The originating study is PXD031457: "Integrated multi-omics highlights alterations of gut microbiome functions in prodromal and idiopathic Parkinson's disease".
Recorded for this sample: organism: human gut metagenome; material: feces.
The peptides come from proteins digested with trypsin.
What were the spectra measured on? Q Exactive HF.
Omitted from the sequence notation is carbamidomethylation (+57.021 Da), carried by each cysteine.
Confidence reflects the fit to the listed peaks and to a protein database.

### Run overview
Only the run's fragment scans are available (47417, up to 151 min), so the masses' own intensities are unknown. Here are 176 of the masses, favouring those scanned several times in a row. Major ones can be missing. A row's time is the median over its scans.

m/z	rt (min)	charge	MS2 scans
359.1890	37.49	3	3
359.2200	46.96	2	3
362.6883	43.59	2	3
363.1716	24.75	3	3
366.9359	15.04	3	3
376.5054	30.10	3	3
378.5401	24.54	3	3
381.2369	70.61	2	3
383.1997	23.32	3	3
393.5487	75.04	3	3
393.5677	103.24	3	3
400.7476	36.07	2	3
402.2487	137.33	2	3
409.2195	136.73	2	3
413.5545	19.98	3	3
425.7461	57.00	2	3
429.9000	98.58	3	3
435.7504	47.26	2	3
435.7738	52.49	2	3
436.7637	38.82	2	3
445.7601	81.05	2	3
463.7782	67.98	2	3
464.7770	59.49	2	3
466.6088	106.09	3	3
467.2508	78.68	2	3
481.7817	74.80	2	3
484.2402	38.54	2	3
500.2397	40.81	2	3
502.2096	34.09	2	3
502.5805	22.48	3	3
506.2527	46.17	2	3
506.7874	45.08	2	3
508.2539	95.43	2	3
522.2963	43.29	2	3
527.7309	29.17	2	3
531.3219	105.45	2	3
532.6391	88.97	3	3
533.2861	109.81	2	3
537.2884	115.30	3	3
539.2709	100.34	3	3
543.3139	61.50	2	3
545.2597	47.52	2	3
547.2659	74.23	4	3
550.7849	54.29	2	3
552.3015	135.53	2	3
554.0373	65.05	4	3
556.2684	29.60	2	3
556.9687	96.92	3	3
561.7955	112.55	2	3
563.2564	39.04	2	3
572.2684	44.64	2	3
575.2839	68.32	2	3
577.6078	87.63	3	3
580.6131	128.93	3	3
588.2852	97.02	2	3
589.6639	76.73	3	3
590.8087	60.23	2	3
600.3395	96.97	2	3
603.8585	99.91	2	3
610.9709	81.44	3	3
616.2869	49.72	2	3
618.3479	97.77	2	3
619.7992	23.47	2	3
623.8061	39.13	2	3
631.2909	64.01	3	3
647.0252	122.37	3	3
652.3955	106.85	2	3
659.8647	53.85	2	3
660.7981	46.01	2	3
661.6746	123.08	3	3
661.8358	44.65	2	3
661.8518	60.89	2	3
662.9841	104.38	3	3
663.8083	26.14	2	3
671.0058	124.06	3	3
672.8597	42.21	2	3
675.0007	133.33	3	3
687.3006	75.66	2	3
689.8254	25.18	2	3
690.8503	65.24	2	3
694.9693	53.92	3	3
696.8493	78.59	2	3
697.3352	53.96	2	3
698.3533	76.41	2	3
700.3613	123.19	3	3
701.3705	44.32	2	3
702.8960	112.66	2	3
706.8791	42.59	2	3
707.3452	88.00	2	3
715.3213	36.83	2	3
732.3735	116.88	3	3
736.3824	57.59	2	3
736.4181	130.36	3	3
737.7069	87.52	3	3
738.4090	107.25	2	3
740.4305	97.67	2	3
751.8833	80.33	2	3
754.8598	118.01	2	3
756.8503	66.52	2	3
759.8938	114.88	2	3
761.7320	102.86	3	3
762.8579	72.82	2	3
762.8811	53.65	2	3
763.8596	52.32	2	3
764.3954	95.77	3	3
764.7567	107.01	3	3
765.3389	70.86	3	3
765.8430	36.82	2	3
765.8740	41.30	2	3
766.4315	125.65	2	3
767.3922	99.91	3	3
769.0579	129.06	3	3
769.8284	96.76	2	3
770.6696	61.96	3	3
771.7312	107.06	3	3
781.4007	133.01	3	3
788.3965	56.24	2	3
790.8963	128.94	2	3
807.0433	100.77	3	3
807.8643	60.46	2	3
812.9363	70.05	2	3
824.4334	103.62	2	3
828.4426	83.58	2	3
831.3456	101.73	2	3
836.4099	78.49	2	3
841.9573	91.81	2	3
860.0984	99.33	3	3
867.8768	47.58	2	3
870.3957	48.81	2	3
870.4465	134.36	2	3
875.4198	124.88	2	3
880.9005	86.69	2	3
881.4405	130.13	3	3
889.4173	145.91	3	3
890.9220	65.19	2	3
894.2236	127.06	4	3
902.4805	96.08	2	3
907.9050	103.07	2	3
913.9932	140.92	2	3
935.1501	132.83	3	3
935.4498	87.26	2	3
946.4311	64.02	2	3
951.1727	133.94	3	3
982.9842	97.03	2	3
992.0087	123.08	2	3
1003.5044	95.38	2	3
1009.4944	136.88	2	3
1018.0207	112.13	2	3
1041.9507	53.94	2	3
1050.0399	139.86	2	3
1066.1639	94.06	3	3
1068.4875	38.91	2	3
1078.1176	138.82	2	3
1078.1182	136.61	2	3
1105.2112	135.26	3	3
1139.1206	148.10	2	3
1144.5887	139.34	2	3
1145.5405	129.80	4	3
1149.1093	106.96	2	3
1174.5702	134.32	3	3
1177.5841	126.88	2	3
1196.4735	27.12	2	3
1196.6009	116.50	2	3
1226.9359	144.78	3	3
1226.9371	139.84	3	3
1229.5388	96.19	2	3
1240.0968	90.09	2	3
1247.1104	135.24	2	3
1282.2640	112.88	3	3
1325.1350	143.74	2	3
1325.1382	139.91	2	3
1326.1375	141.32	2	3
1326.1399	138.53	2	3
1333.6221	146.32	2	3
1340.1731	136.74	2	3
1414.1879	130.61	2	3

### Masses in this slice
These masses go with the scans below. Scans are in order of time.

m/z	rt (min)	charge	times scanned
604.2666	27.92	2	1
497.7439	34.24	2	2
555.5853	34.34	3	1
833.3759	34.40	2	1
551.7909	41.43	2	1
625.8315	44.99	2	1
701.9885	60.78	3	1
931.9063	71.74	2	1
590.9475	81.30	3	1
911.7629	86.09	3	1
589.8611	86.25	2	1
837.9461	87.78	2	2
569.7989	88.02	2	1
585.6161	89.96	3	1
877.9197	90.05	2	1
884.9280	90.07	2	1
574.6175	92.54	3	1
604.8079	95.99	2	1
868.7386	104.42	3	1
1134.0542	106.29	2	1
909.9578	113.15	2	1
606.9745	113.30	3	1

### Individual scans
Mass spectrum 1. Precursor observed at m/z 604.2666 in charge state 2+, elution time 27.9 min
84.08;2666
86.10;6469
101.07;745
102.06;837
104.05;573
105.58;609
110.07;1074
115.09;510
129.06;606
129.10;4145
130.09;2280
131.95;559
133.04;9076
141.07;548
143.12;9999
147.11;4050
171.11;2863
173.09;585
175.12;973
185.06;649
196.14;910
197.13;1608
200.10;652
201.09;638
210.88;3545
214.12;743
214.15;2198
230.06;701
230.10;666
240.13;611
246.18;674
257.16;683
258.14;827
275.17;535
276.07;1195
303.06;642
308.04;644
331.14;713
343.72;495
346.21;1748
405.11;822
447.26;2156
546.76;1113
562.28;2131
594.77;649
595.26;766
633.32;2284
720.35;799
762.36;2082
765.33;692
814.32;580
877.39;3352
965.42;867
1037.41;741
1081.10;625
Peak identities: 147.11 y1 +K | 275.17 y2 +Q | 346.21 y3 +A | 447.26 y4 +T | 562.28 y5 +D | 633.32 y6 +A | 762.36 y7 +E | 877.39 y8 +D | 1037.41 y9 +C | 171.11 b2 +GL | 331.14 b3 +C | 129.10 y1-18 | 130.09 y1-17 | 257.16 y2-18 | 258.14 y2-17 | 143.12 a2 | 595.26 precursor-18^2+ | 173.09 int TA | 200.10 int AQ | 201.09 int EA | 276.07 int CD | 405.11 int CDE | 84.08 imm. K-17 | 86.10 imm. L/I | 101.07 imm. Q | 102.06 imm. E | 133.04 imm. C(cam)
Shortlist:
1. GLCDEADTAQK: 99%

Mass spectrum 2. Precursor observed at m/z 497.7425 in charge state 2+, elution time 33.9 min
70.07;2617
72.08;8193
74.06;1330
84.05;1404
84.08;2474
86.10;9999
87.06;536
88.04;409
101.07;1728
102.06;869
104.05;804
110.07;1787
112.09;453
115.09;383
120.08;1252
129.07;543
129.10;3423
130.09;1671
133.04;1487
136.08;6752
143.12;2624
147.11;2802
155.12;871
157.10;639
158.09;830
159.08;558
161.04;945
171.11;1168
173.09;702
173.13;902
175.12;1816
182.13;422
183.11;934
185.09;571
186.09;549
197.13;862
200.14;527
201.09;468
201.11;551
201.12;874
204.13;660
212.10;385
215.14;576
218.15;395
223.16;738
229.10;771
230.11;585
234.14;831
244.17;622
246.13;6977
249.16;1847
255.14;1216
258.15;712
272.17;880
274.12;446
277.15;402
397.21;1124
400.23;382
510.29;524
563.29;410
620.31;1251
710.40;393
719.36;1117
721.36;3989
Peak identities: 175.12 y1 +R | 272.17 y2 +P | 400.23 y3 +Q | 563.29 y4 +Y | 620.31 y5 +G | 721.36 y6 +T | 274.12 b2 +CI | 158.09 y1-17 | 255.14 y2-17 | 133.04 a1 | 246.13 a2 | 159.08 int TG | 197.13 int IT-18 | 215.14 int IT | 70.07 imm. P | 74.06 imm. T | 84.05 imm. Q-17 | 86.10 imm. L/I | 101.07 imm. Q | 112.09 imm. R-17 | 136.08 imm. Y
Shortlist:
1. CITGYQPR: 99%

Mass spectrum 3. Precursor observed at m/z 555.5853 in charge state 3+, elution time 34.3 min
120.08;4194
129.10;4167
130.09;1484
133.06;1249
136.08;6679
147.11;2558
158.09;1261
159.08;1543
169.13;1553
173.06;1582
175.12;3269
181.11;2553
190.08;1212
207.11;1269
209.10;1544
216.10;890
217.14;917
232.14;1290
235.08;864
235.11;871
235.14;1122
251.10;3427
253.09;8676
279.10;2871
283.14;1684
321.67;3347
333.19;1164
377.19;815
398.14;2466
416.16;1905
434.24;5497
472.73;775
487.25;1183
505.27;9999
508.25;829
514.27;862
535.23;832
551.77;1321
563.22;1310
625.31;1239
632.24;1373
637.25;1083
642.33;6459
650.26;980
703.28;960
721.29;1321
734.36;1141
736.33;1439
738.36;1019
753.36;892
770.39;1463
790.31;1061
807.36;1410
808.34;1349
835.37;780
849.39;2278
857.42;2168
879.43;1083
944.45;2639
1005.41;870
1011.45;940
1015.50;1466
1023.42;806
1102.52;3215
Peak identities: 175.12 y1 +R | 232.14 y2 +G | 333.19 y3 +T | 434.24 y4 +T | 505.27 y5 +A | 642.33 y6 +H | 321.67 y6^2+ | 770.39 y7 +Q | 857.42 y8 +S | 944.45 y9 +S | 472.73 y9^2+ | 1015.50 y10 +A | 508.25 y10^2+ | 1102.52 y11 +S | 551.77 y11^2+ | 625.31 y12^2+ +F | 253.09 b2 +HD | 416.16 b3 +Y | 563.22 b4 +F | 650.26 b5 +S | 721.29 b6 +A | 808.34 b7 +S | 1023.42 b9 +SQ | 158.09 y1-17 | 753.36 y7-17 | 377.19 y7-17^2+ | 235.08 b2-18 | 398.14 b3-18 | 632.24 b5-18 | 703.28 b6-18 | 790.31 b7-18 | 1005.41 b9-18 | 535.23 a4 | 159.08 int SA | 181.11 int HA-28 | 207.11 int FS-28 | 209.10 int HA | 216.10 int SQ | 235.11 int FS | 251.10 int DY-28 | 279.10 int DY | 120.08 imm. F | 136.08 imm. Y
Shortlist:
1. HDYFSASSQHATTGR: 99%

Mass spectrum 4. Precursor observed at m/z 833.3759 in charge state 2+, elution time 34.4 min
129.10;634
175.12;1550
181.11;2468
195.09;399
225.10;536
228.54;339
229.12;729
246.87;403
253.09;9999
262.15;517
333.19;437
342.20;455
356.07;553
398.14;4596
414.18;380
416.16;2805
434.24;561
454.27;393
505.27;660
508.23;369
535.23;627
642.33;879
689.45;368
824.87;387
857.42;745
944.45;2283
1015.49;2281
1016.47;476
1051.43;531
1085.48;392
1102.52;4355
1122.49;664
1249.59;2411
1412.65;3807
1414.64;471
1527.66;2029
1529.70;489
Peak identities: 175.12 y1 +R | 333.19 y3 +TG | 434.24 y4 +T | 505.27 y5 +A | 642.33 y6 +H | 857.42 y8 +SQ | 944.45 y9 +S | 1015.49 y10 +A | 1102.52 y11 +S | 1249.59 y12 +F | 1412.65 y13 +Y | 1527.66 y14 +D | 253.09 b2 +HD | 416.16 b3 +Y | 1085.48 y11-17 | 398.14 b3-18 | 225.10 a2
Shortlist:
1. HDYFSASSQHATTGR at M+1: 99%

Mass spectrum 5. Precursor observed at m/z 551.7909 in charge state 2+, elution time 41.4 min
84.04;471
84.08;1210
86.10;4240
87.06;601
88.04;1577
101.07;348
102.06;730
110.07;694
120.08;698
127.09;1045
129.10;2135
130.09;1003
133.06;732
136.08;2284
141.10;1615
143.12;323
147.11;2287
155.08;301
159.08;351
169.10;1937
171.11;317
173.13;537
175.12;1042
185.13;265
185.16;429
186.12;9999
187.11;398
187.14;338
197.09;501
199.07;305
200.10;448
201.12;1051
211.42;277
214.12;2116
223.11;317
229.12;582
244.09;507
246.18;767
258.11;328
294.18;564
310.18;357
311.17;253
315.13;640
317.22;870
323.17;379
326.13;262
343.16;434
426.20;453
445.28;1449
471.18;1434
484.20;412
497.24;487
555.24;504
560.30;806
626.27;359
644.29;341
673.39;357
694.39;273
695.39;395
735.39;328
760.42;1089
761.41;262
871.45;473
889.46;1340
Peak identities: 147.11 y1 +K | 246.18 y2 +V | 317.22 y3 +A | 445.28 y5 +GA | 560.30 y6 +D | 673.39 y7 +L | 760.42 y8 +S | 889.46 y9 +E | 214.12 b2 +NV | 343.16 b3 +E | 129.10 y1-18 | 130.09 y1-17 | 871.45 y9-18 | 197.09 b2-17 | 326.13 b3-17 | 87.06 a1 | 186.12 a2 | 143.12 int AV-28 | 171.11 int AV | 173.13 int SL-28 | 200.10 int GAA | 201.12 int SL | 229.12 int VE | 244.09 int DGA | 315.13 int DGAA | 84.04 imm. E-18 | 84.08 imm. K-17 | 86.10 imm. L/I | 88.04 imm. D | 102.06 imm. E
Shortlist:
1. NVESLDGAAVK: 99%

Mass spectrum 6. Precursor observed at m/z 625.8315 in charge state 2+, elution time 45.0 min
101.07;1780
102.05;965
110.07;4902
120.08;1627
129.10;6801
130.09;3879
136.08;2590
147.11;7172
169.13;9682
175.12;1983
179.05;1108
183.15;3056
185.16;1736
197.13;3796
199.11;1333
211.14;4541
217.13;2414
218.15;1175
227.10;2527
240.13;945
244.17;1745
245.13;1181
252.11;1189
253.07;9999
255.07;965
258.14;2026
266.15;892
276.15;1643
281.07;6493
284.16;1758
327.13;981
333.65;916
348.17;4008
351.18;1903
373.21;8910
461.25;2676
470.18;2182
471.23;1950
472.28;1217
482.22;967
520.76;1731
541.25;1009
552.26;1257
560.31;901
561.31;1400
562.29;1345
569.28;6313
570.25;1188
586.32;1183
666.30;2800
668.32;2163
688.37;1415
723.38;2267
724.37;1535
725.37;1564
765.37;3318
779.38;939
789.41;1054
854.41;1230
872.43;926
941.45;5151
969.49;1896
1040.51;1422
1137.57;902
Peak identities: 147.11 y1 +K | 276.15 y2 +E | 373.21 y3 +P | 472.28 y4 +V | 586.32 y5 +N | 723.38 y6 +H | 854.41 y7 +M | 941.45 y8 +S | 471.23 y8^2+ | 1040.51 y9 +V | 520.76 y9^2+ | 1137.57 y10 +P | 569.28 y10^2+ | 211.14 b2 +IP | 779.38 b7 | 129.10 y1-18 | 130.09 y1-17 | 258.14 y2-18 | 183.15 a2 | 266.15 int PVS-18 | 284.16 int PVS | 351.18 int HNV | 470.18 int SMHN | 482.22 int MHNV | 552.26 int PVSMH | 666.30 int PVSMHN | 102.05 imm. E | 110.07 imm. H
Shortlist:
1. IPVSMHNVPEK: 99%

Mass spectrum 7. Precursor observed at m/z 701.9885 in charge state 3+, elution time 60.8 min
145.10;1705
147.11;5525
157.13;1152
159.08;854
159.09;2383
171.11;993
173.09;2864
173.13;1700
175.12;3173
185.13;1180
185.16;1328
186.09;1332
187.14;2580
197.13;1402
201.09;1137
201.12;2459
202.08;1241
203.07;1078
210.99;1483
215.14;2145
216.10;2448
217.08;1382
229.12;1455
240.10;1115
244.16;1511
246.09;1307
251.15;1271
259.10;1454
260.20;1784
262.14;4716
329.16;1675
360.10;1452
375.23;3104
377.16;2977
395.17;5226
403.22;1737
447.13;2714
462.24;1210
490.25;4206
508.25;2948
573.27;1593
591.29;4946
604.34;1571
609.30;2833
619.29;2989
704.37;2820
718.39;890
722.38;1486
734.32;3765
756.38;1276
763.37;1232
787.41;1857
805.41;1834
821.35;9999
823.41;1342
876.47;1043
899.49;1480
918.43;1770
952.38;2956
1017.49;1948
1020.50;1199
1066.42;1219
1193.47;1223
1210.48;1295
Peak identities: 147.11 y1 +K | 262.14 y2 +D | 375.23 y3 +I | 619.29 y5 +DE | 734.32 y6 +D | 821.35 y7 +S | 952.38 y8 +M | 1066.42 y9 +N | 1210.48 y11 +GS | 395.17 b3 +EQH | 508.25 b4 +I | 609.30 b5 +T | 722.38 b6 +I | 1193.47 y11-17 | 240.10 b2-18 | 377.16 b3-18 | 490.25 b4-18 | 591.29 b5-18 | 704.37 b6-18 | 805.41 b7-18 | 403.22 b7-18^2+ | 876.47 b8-18 | 1020.50 b10-18 | 145.10 int TA-28 | 173.09 int TA | 187.14 int IT-28 | 197.13 int IT-18 | 201.12 int ID-28 | 202.08 int SN | 203.07 int SD | 215.14 int IT | 216.10 int AGS | 229.12 int ID | 246.09 int NM | 251.15 int HI | 259.10 int GSN | 360.10 int DDE | 447.13 int SDDE
Shortlist:
1. EQHITITAGSNMSDDEIDK: 99%

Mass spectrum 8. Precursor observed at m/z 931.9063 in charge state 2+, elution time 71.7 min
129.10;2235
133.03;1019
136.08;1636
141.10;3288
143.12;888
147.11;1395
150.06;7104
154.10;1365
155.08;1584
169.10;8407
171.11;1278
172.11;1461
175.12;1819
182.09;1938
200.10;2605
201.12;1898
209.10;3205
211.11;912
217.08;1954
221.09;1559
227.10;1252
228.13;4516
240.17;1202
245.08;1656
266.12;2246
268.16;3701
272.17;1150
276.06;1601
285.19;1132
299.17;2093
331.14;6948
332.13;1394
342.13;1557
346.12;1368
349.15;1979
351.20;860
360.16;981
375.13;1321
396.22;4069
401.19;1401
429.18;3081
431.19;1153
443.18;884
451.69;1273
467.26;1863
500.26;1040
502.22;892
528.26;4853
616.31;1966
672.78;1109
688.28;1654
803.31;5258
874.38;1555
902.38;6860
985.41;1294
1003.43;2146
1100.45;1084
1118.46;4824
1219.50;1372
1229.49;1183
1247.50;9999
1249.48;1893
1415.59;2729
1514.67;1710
Peak identities: 150.06 y1 +M | 221.09 y2 +A | 349.15 y3 +Q | 616.31 y6 +PAV | 209.10 b2 +AH | 266.12 b3 +G | 429.18 b4 +Y | 528.26 b5 +V | 688.28 b6 +C | 803.31 b7 +D | 902.38 b8 +V | 451.69 b8^2+ | 1003.43 b9 +T | 502.22 b9^2+ | 1118.46 b10 +D | 1247.50 b11 +E | 672.78 b12^2+ +P | 1415.59 b13 +A | 1514.67 b14 +V | 331.14 y3-18 | 332.13 y3-17 | 431.19 y4-17 | 985.41 b9-18 | 1100.45 b10-18 | 1229.49 b11-18 | 401.19 a4 | 500.26 a5 | 874.38 a8 | 1219.50 a11 | 141.10 int PA-28 | 143.12 int AV-28 | 169.10 int PA | 171.11 int AV | 172.11 int QA-28 | 200.10 int QA | 201.12 int VT | 217.08 int TD | 227.10 int EP | 228.13 int VQ | 245.08 int DE | 268.16 int PAV | 276.06 int CD | 299.17 int AVQ | 342.13 int DEP | 346.12 int TDE | 375.13 int VCD | 396.22 int PAVQ | 443.18 int TDEP | 467.26 int PAVQA | 136.08 imm. Y
Shortlist:
1. AHGYVCDVTDEPAVQAM: 99%

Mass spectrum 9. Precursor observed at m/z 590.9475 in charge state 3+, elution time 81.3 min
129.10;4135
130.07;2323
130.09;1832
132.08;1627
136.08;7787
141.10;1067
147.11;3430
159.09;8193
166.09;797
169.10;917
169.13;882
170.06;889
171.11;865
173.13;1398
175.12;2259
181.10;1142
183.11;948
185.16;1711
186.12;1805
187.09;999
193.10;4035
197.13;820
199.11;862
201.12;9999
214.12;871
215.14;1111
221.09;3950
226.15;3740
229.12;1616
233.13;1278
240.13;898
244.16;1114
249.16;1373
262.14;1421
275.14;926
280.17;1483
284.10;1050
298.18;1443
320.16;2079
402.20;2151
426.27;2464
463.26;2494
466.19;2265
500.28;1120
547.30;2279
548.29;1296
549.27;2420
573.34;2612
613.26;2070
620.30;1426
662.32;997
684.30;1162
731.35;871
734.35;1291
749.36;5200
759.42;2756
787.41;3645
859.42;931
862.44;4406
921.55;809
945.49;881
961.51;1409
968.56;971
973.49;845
Peak identities: 147.11 y1 +K | 262.14 y2 +D | 466.19 y4 +GM[+15.9949] | 613.26 y5 +F | 684.30 y6 +A | 229.12 b2 +DI | 548.29 b4 +YR | 787.41 b7 +PAA | 973.49 b8 +W | 129.10 y1-18 | 130.09 y1-17 | 402.20 y4-64 | 549.27 y5-64 | 620.30 y6-64 | 734.35 y7-64 | 201.12 a2 | 759.42 a7 | 945.49 a8 | 240.13 int PAA | 136.08 imm. Y | 159.09 imm. W
Shortlist:
1. DIYRPAAWNAFGM[+15.9949]DK: 99%

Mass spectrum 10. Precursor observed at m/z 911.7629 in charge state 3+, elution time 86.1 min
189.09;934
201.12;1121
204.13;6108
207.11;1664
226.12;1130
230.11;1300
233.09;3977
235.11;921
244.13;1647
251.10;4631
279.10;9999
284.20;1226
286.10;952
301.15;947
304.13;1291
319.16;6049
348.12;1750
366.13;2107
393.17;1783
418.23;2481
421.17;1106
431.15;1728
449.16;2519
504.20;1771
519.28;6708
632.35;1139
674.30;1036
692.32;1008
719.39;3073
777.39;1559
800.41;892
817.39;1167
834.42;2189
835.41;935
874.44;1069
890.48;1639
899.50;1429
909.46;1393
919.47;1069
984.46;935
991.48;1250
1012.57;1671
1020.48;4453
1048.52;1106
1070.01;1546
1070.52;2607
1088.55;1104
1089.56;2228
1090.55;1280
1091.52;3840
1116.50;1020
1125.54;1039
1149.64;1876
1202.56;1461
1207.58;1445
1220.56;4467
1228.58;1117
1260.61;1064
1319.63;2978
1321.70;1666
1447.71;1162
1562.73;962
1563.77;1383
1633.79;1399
Peak identities: 204.13 y2 +GK | 319.16 y3 +D | 418.23 y4 +V | 519.28 y5 +T | 632.35 y6 +I | 719.39 y7 +S | 834.42 y8 +D | 1020.48 y10 +GE | 1091.52 y11 +A | 1220.56 y12 +T[+27.9949] | 1319.63 y13 +V | 1070.01 y21^2+ | 279.10 b2 +YD | 366.13 b3 +S | 301.15 y3-18 | 817.39 y8-17 | 1202.56 y12-18 | 1125.54 y22-17^2+ | 348.12 b3-18 | 449.16 b4-18 | 251.10 a2 | 189.09 int ST | 201.12 int TV | 207.11 int YA-28 | 230.11 int TQ | 235.11 int YA | 1070.52 y21^2+ M+1
Shortlist:
1. YDSTQGKYALADTVT[+27.9949]AGEDSITVDGK: 90%

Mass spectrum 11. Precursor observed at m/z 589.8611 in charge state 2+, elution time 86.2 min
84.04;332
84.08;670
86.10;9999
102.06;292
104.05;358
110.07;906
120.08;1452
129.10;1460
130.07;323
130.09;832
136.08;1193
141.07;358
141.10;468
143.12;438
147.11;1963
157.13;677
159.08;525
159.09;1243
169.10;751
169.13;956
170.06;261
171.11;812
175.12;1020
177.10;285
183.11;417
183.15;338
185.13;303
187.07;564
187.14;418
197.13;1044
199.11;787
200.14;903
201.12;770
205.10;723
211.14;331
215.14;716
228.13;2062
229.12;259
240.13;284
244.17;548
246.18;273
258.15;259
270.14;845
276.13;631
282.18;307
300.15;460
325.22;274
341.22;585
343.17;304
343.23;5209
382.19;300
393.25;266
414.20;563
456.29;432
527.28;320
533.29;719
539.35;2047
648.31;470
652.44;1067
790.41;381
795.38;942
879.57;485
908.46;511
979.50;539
Peak identities: 147.11 y1 +K | 246.18 y2 +V | 343.23 y3 +P | 539.35 y5 +PV | 652.44 y6 +I | 879.57 y8 +NI | 187.07 b2 +AD | 300.15 b3 +I | 414.20 b4 +N | 527.28 b5 +I | 129.10 y1-18 | 130.09 y1-17 | 325.22 y3-18 | 159.08 a2 | 169.13 int PV-28 | 183.15 int IP-28 | 197.13 int PV | 200.14 int IN-28 | 201.12 int DI-28 | 211.14 int IP | 228.13 int IN | 229.12 int DI | 341.22 int INI | 84.08 imm. K-17 | 86.10 imm. L/I
Shortlist:
1. ADINIIPVPVK: 99%

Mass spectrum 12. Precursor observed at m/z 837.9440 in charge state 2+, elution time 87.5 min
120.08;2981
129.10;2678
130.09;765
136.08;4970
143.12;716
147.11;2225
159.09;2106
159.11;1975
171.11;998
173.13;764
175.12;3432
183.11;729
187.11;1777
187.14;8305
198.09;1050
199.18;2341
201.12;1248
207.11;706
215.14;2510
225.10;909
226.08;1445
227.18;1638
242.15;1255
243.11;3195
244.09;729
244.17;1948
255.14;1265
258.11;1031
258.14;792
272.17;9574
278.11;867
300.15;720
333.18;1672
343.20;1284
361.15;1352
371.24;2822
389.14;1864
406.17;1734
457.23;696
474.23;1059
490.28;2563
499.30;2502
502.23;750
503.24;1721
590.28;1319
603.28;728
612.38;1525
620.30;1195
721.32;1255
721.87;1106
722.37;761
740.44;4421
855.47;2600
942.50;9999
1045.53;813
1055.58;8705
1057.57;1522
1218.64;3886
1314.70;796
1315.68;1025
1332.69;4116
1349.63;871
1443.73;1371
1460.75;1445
Peak identities: none
Shortlist: no confident match

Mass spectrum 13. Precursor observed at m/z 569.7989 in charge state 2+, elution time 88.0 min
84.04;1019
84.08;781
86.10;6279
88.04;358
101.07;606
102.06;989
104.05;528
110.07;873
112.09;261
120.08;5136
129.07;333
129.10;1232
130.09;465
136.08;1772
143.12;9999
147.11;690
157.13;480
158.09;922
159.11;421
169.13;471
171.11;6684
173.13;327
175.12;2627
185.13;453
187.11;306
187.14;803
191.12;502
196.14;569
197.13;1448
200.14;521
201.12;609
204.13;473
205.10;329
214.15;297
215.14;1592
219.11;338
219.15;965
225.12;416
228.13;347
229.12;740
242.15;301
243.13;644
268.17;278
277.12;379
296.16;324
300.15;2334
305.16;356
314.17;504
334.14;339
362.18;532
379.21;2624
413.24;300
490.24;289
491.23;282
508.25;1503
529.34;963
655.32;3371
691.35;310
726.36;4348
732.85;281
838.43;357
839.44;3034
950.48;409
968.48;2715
Peak identities: 175.12 y1 +R | 379.21 y3 +GF | 508.25 y4 +E | 655.32 y5 +F | 726.36 y6 +A | 839.44 y7 +L | 968.48 y8 +E | 171.11 b2 +AV | 300.15 b3 +E | 413.24 b4 +L | 158.09 y1-17 | 305.16 y2-17 | 362.18 y3-17 | 490.24 y4-18 | 491.23 y4-17 | 143.12 a2 | 157.13 int LA-28 | 185.13 int LA | 191.12 int AF-28 | 201.12 int VE-28 | 205.10 int GF | 215.14 int EL-28 | 219.11 int AF | 225.12 int EL-18 | 229.12 int VE | 243.13 int EL | 277.12 int FE | 296.16 int ELA-18 | 314.17 int ELA | 334.14 int FEG | 84.04 imm. E-18 | 86.10 imm. L/I | 102.06 imm. E | 112.09 imm. R-17 | 120.08 imm. F
Shortlist:
1. AVELAFEGFR: 99%

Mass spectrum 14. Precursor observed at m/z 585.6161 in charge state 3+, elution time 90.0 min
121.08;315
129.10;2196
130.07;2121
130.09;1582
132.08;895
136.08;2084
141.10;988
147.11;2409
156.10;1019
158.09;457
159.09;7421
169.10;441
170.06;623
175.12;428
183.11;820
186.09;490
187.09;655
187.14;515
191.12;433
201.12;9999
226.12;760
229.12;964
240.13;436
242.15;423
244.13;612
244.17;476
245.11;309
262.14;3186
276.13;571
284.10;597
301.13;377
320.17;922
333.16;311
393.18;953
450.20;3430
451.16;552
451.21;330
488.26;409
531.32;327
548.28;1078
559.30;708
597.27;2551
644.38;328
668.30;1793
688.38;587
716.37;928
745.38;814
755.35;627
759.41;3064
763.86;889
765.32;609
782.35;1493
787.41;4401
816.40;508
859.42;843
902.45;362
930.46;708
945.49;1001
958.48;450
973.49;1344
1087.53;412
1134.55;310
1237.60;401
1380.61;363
Relative to scan 9, this peptide measures about 15.99 Da lighter. Shared peaks include scan 9's b2, b4, b7, b8, y1 and y2. Shifted by that mass: that scan's y4 to 450.20, y5 to 597.27, y6 to 668.30.
Peak identities: 147.11 y1 +K | 262.14 y2 +D | 393.18 y3 +M | 450.20 y4 +G | 597.27 y5 +F | 668.30 y6 +A | 782.35 y7 +N | 763.86 y13^2+ | 229.12 b2 +DI | 548.28 b4 +YR | 716.37 b6 +PA | 787.41 b7 +A | 973.49 b8 +W | 1087.53 b9 +N | 129.10 y1-18 | 130.09 y1-17 | 244.13 y2-18 | 245.11 y2-17 | 765.32 y7-17 | 755.35 y13-17^2+ | 201.12 a2 | 688.38 a6 | 759.41 a7 | 945.49 a8 | 141.10 int PA-28 | 158.09 int NA-28 | 169.10 int PA | 186.09 int NA | 240.13 int PAA | 276.13 int AFG | 301.13 int WN | 320.17 int YR | 333.16 int NAF | 451.16 int FGMD | 488.26 int YRPA | 136.08 imm. Y | 159.09 imm. W
Shortlist:
1. DIYRPAAWNAFGMDK: 99%

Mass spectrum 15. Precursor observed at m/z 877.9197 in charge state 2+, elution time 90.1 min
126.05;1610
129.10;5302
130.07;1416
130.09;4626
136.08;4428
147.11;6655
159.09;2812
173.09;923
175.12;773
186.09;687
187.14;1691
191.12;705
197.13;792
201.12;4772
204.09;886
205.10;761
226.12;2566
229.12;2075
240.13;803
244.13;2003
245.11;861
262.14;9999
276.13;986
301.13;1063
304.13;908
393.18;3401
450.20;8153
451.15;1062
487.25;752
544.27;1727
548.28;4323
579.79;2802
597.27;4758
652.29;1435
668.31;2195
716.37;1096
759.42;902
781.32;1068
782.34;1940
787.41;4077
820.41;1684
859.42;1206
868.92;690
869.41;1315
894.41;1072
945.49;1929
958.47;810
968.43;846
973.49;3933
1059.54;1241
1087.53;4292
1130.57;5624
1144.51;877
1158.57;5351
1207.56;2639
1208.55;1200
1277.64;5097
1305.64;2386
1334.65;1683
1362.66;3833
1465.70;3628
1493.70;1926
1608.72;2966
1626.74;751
Same neutral mass as scan 14, in a different charge state and at about the same time. Shared peaks include that scan's b9, y1, y2, y3, y4, y5, y6 and y7.
Peak identities: 147.11 y1 +K | 262.14 y2 +D | 393.18 y3 +M | 450.20 y4 +G | 597.27 y5 +F | 668.31 y6 +A | 782.34 y7 +N | 968.43 y8 +W | 1207.56 y11 +PAA | 820.41 y14^2+ +IYR | 229.12 b2 +DI | 548.28 b4 +YR | 716.37 b6 +PA | 787.41 b7 +A | 973.49 b8 +W | 487.25 b8^2+ | 1087.53 b9 +N | 544.27 b9^2+ | 1158.57 b10 +A | 579.79 b10^2+ | 1305.64 b11 +F | 1362.66 b12 +G | 1493.70 b13 +M | 1608.72 b14 +D | 129.10 y1-18 | 130.09 y1-17 | 244.13 y2-18 | 245.11 y2-17 | 201.12 a2 | 759.42 a7 | 945.49 a8 | 1059.54 a9 | 1130.57 a10 | 1277.64 a11 | 1334.65 a12 | 1465.70 a13 | 868.92 precursor-18^2+ | 869.41 precursor-17^2+ | 186.09 int NA | 205.10 int FG | 240.13 int PAA | 276.13 int AFG | 301.13 int WN | 136.08 imm. Y | 159.09 imm. W
Shortlist:
1. DIYRPAAWNAFGMDK: 99%

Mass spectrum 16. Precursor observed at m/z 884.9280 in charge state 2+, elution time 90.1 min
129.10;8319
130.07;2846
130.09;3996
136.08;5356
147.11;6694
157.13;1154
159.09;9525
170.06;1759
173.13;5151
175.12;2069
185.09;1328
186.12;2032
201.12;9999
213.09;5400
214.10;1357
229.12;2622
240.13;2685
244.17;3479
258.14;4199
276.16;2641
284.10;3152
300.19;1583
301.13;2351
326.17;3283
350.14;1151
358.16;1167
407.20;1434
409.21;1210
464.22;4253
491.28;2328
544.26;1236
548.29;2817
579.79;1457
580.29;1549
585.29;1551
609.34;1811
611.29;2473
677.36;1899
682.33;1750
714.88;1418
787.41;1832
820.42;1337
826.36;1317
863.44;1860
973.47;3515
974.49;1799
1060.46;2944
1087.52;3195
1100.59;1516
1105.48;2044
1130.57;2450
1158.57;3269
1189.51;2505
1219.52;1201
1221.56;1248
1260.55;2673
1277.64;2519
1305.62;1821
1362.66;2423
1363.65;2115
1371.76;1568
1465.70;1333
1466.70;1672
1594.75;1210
Peak identities: none
Shortlist: no reliable match

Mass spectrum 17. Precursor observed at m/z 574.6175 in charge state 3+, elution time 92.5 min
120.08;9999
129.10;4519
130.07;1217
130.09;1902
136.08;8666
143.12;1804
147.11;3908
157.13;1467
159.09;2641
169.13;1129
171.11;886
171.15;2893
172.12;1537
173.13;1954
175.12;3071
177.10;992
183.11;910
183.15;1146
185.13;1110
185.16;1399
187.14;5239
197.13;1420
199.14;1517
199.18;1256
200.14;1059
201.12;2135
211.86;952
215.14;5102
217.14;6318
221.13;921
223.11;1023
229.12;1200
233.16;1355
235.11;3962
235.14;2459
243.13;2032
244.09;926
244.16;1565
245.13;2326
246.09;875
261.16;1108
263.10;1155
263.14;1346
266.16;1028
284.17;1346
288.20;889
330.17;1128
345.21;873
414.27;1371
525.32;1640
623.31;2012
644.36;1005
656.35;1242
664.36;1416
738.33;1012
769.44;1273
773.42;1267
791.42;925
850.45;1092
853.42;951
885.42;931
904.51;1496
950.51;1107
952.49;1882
Peak identities: 147.11 y1 +K | 284.17 y2 +H | 525.32 y5 +GAL | 656.35 y6 +M | 769.44 y7 +L | 243.13 b2 +LE | 129.10 y1-18 | 130.09 y1-17 | 266.16 y2-18 | 215.14 a2 | 136.08 imm. Y
Shortlist:
1. LENMSYSQLMGALHK: 90%

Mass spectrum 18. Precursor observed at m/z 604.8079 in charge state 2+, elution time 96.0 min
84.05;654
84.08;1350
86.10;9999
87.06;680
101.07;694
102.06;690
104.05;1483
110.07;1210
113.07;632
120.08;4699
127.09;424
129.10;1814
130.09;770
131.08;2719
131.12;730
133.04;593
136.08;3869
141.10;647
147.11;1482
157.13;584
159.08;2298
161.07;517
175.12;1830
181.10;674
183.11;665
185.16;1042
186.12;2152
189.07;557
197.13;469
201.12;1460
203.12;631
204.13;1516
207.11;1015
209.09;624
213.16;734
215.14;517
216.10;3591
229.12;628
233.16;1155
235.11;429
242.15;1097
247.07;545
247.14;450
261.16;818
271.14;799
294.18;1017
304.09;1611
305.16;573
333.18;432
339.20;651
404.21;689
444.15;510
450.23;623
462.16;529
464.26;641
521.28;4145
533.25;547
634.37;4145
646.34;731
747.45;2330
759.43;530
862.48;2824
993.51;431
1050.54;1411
Peak identities: 175.12 y1 +R | 464.26 y4 +AAF | 521.28 y5 +G | 634.37 y6 +L | 747.45 y7 +I | 862.48 y8 +D | 993.51 y9 +M | 1050.54 y10 +G | 159.08 b2 +SA | 216.10 b3 +G | 462.16 b5 +MD | 305.16 y2-17 | 444.15 b5-18 | 131.08 a2 | 161.07 int GM-28 | 189.07 int GM | 201.12 int DI-28 | 229.12 int DI | 242.15 int LGA | 247.07 int MD | 304.09 int GMD | 86.10 imm. L/I | 104.05 imm. M | 120.08 imm. F
Shortlist:
1. SAGMDILGAAFR: 99%

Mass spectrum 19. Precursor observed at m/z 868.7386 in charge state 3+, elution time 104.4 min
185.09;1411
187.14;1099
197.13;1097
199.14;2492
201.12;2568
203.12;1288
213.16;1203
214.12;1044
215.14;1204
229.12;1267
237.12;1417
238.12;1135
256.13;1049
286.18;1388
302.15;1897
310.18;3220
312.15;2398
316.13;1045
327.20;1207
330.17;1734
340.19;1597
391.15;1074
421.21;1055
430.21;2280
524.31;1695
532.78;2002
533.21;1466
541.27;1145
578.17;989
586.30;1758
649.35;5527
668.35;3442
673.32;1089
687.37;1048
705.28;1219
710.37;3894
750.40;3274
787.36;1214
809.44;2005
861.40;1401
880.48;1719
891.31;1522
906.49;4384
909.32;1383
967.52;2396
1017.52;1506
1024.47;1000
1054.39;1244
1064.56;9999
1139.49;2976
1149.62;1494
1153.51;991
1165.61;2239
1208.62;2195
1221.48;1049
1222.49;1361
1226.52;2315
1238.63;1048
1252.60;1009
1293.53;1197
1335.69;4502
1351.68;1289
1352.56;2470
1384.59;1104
Peak identities: 310.18 y2 +YK | 649.35 y5 +PLE | 750.40 y6 +T | 906.49 y8 +GV | 1238.63 y11 +GFQ | 1335.69 y12 +P | 668.35 y12^2+ | 391.15 b3 +MVC | 909.32 b8 | 421.21 y3-18 | 1017.52 y9-17 | 891.31 b8-18 | 1054.39 b9-18 | 203.12 a2 | 302.15 int PGF | 340.19 int PLE | 430.21 int PGFQ | 586.30 int PGFQGV
Shortlist:
1. MVCAACDTYPVPGFQGVTPLEYK at M+1: 90%

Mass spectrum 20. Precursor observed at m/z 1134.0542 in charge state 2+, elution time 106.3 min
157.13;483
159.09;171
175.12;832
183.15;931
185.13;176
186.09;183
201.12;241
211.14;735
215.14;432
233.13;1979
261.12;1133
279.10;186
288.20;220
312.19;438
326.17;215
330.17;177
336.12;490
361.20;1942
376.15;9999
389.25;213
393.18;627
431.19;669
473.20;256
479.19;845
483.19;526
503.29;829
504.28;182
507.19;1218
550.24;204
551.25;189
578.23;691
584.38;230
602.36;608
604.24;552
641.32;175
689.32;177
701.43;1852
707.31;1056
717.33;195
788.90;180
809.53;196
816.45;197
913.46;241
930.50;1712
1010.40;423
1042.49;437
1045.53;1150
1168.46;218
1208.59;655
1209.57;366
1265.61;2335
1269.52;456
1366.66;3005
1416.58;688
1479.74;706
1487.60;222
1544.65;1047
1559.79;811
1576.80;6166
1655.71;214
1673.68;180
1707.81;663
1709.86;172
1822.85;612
Peak identities: 175.12 y1 +R | 288.20 y2 +L | 389.25 y3 +T | 503.29 y4 +N | 602.36 y5 +V | 701.43 y6 +V | 816.45 y7 +D | 930.50 y8 +N | 1045.53 y9 +D | 1208.59 y10 +Y | 1265.61 y11 +G | 1366.66 y12 +T | 1479.74 y13 +I | 1576.80 y14 +P | 788.90 y14^2+ | 1707.81 y15 +M | 1822.85 y16 +D | 185.13 b2 +AI | 913.46 y8-17 | 1559.79 y14-17 | 157.13 a2 | 183.15 int IP-28 | 211.14 int IP | 215.14 int IT | 233.13 int PY-28 | 261.12 int PY | 279.10 int YD | 312.19 int PIT | 336.12 int GYD | 376.15 int PYD | 507.19 int PYDM | 604.24 int PYDMP | 717.33 int PYDMPI
Shortlist:
1. AIPYDMPITGYDNDVVNTLR: 99%

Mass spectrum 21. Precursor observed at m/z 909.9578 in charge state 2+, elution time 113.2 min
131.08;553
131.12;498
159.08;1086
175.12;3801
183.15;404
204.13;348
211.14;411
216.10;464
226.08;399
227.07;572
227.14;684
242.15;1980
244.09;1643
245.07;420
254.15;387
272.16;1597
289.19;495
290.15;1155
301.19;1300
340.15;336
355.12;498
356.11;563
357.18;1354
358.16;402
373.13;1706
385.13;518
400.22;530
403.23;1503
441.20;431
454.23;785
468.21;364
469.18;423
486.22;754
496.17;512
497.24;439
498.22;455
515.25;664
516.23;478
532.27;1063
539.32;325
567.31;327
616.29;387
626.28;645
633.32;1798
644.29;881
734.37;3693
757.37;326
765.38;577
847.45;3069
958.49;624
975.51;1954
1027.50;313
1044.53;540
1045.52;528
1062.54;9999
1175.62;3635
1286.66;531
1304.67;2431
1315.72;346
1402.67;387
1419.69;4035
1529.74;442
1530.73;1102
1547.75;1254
Peak identities: 175.12 y1 +R | 290.15 y2 +D | 403.23 y3 +I | 532.27 y4 +E | 633.32 y5 +T | 734.37 y6 +T | 847.45 y7 +L | 975.51 y8 +Q | 1062.54 y9 +S | 1175.62 y10 +I | 1304.67 y11 +E | 1419.69 y12 +D | 1547.75 y13 +Q | 159.08 b2 +SA | 272.16 b3 +I | 400.22 b4 +Q | 515.25 b5 +D | 644.29 b6 +E | 757.37 b7 +I | 616.29 y5-17 | 958.49 y8-17 | 1044.53 y9-18 | 1045.52 y9-17 | 1286.66 y11-18 | 1402.67 y12-17 | 1529.74 y13-18 | 1530.73 y13-17 | 765.38 y13-18^2+ | 254.15 b3-18 | 497.24 b5-18 | 498.22 b5-17 | 626.28 b6-18 | 131.08 a2 | 216.10 int SQ | 227.07 int DE-18 | 242.15 int IQ | 244.09 int QD | 245.07 int DE | 355.12 int QDE-18 | 357.18 int IQD | 358.16 int DEI | 373.13 int QDE | 486.22 int IQDE
Shortlist:
1. SAIQDEISQLTTEIDR: 99%

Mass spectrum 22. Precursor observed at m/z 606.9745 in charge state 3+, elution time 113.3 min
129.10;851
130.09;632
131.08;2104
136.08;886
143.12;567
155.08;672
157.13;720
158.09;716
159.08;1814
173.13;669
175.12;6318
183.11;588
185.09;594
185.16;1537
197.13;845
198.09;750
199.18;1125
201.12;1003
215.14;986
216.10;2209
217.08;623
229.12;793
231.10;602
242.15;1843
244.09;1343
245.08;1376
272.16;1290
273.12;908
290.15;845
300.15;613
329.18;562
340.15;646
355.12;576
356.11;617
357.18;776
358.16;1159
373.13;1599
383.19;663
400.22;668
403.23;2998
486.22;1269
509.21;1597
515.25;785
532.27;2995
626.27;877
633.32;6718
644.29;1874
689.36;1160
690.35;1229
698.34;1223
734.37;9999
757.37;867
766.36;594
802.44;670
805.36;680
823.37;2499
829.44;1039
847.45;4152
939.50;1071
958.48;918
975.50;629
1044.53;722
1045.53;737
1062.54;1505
The same neutral mass as scan 21, in a different charge state and at about the same time. The peaks in common include scan 21's y2, y3, y4, y5, y6, y7, y8 and y9.
Peak identities: 175.12 y1 +R | 290.15 y2 +D | 403.23 y3 +I | 532.27 y4 +E | 633.32 y5 +T | 734.37 y6 +T | 847.45 y7 +L | 975.50 y8 +Q | 1062.54 y9 +S | 159.08 b2 +SA | 272.16 b3 +I | 400.22 b4 +Q | 515.25 b5 +D | 644.29 b6 +E | 757.37 b7 +I | 158.09 y1-17 | 273.12 y2-17 | 829.44 y7-18 | 958.48 y8-17 | 1044.53 y9-18 | 1045.53 y9-17 | 383.19 b4-17 | 131.08 a2 | 173.13 int IS-28 | 183.11 int IS-18 | 197.13 int LT-18 | 198.09 int SQ-18 | 201.12 int IS | 215.14 int LT | 216.10 int SQ | 217.08 int DE-28 | 229.12 int ID | 231.10 int TE | 242.15 int IQ | 244.09 int QD | 245.08 int DE | 329.18 int ISQ | 340.15 int DEI-18 | 355.12 int QDE-18 | 357.18 int IQD | 358.16 int DEI | 373.13 int QDE | 486.22 int IQDE
Shortlist:
1. SAIQDEISQLTTEIDR: 99%

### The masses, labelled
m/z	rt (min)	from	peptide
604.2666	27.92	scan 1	GLCDEADTAQK
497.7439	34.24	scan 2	CITGYQPR
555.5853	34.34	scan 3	HDYFSASSQHATTGR
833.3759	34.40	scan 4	HDYFSASSQHATTGR at M+1
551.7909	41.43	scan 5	NVESLDGAAVK
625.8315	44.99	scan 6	IPVSMHNVPEK
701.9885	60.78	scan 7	EQHITITAGSNMSDDEIDK
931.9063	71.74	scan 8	AHGYVCDVTDEPAVQAM
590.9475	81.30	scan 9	DIYRPAAWNAFGM[+15.9949]DK
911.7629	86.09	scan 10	YDSTQGKYALADTVT[+27.9949]AGEDSITVDGK
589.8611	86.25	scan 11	ADINIIPVPVK
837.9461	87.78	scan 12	no label
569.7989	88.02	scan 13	AVELAFEGFR
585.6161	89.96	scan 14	DIYRPAAWNAFGMDK
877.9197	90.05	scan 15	DIYRPAAWNAFGMDK
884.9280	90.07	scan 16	no label
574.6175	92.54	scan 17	LENMSYSQLMGALHK
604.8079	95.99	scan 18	SAGMDILGAAFR
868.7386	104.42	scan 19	MVCAACDTYPVPGFQGVTPLEYK at M+1
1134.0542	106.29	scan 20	AIPYDMPITGYDNDVVNTLR
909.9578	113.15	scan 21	SAIQDEISQLTTEIDR
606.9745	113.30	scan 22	SAIQDEISQLTTEIDR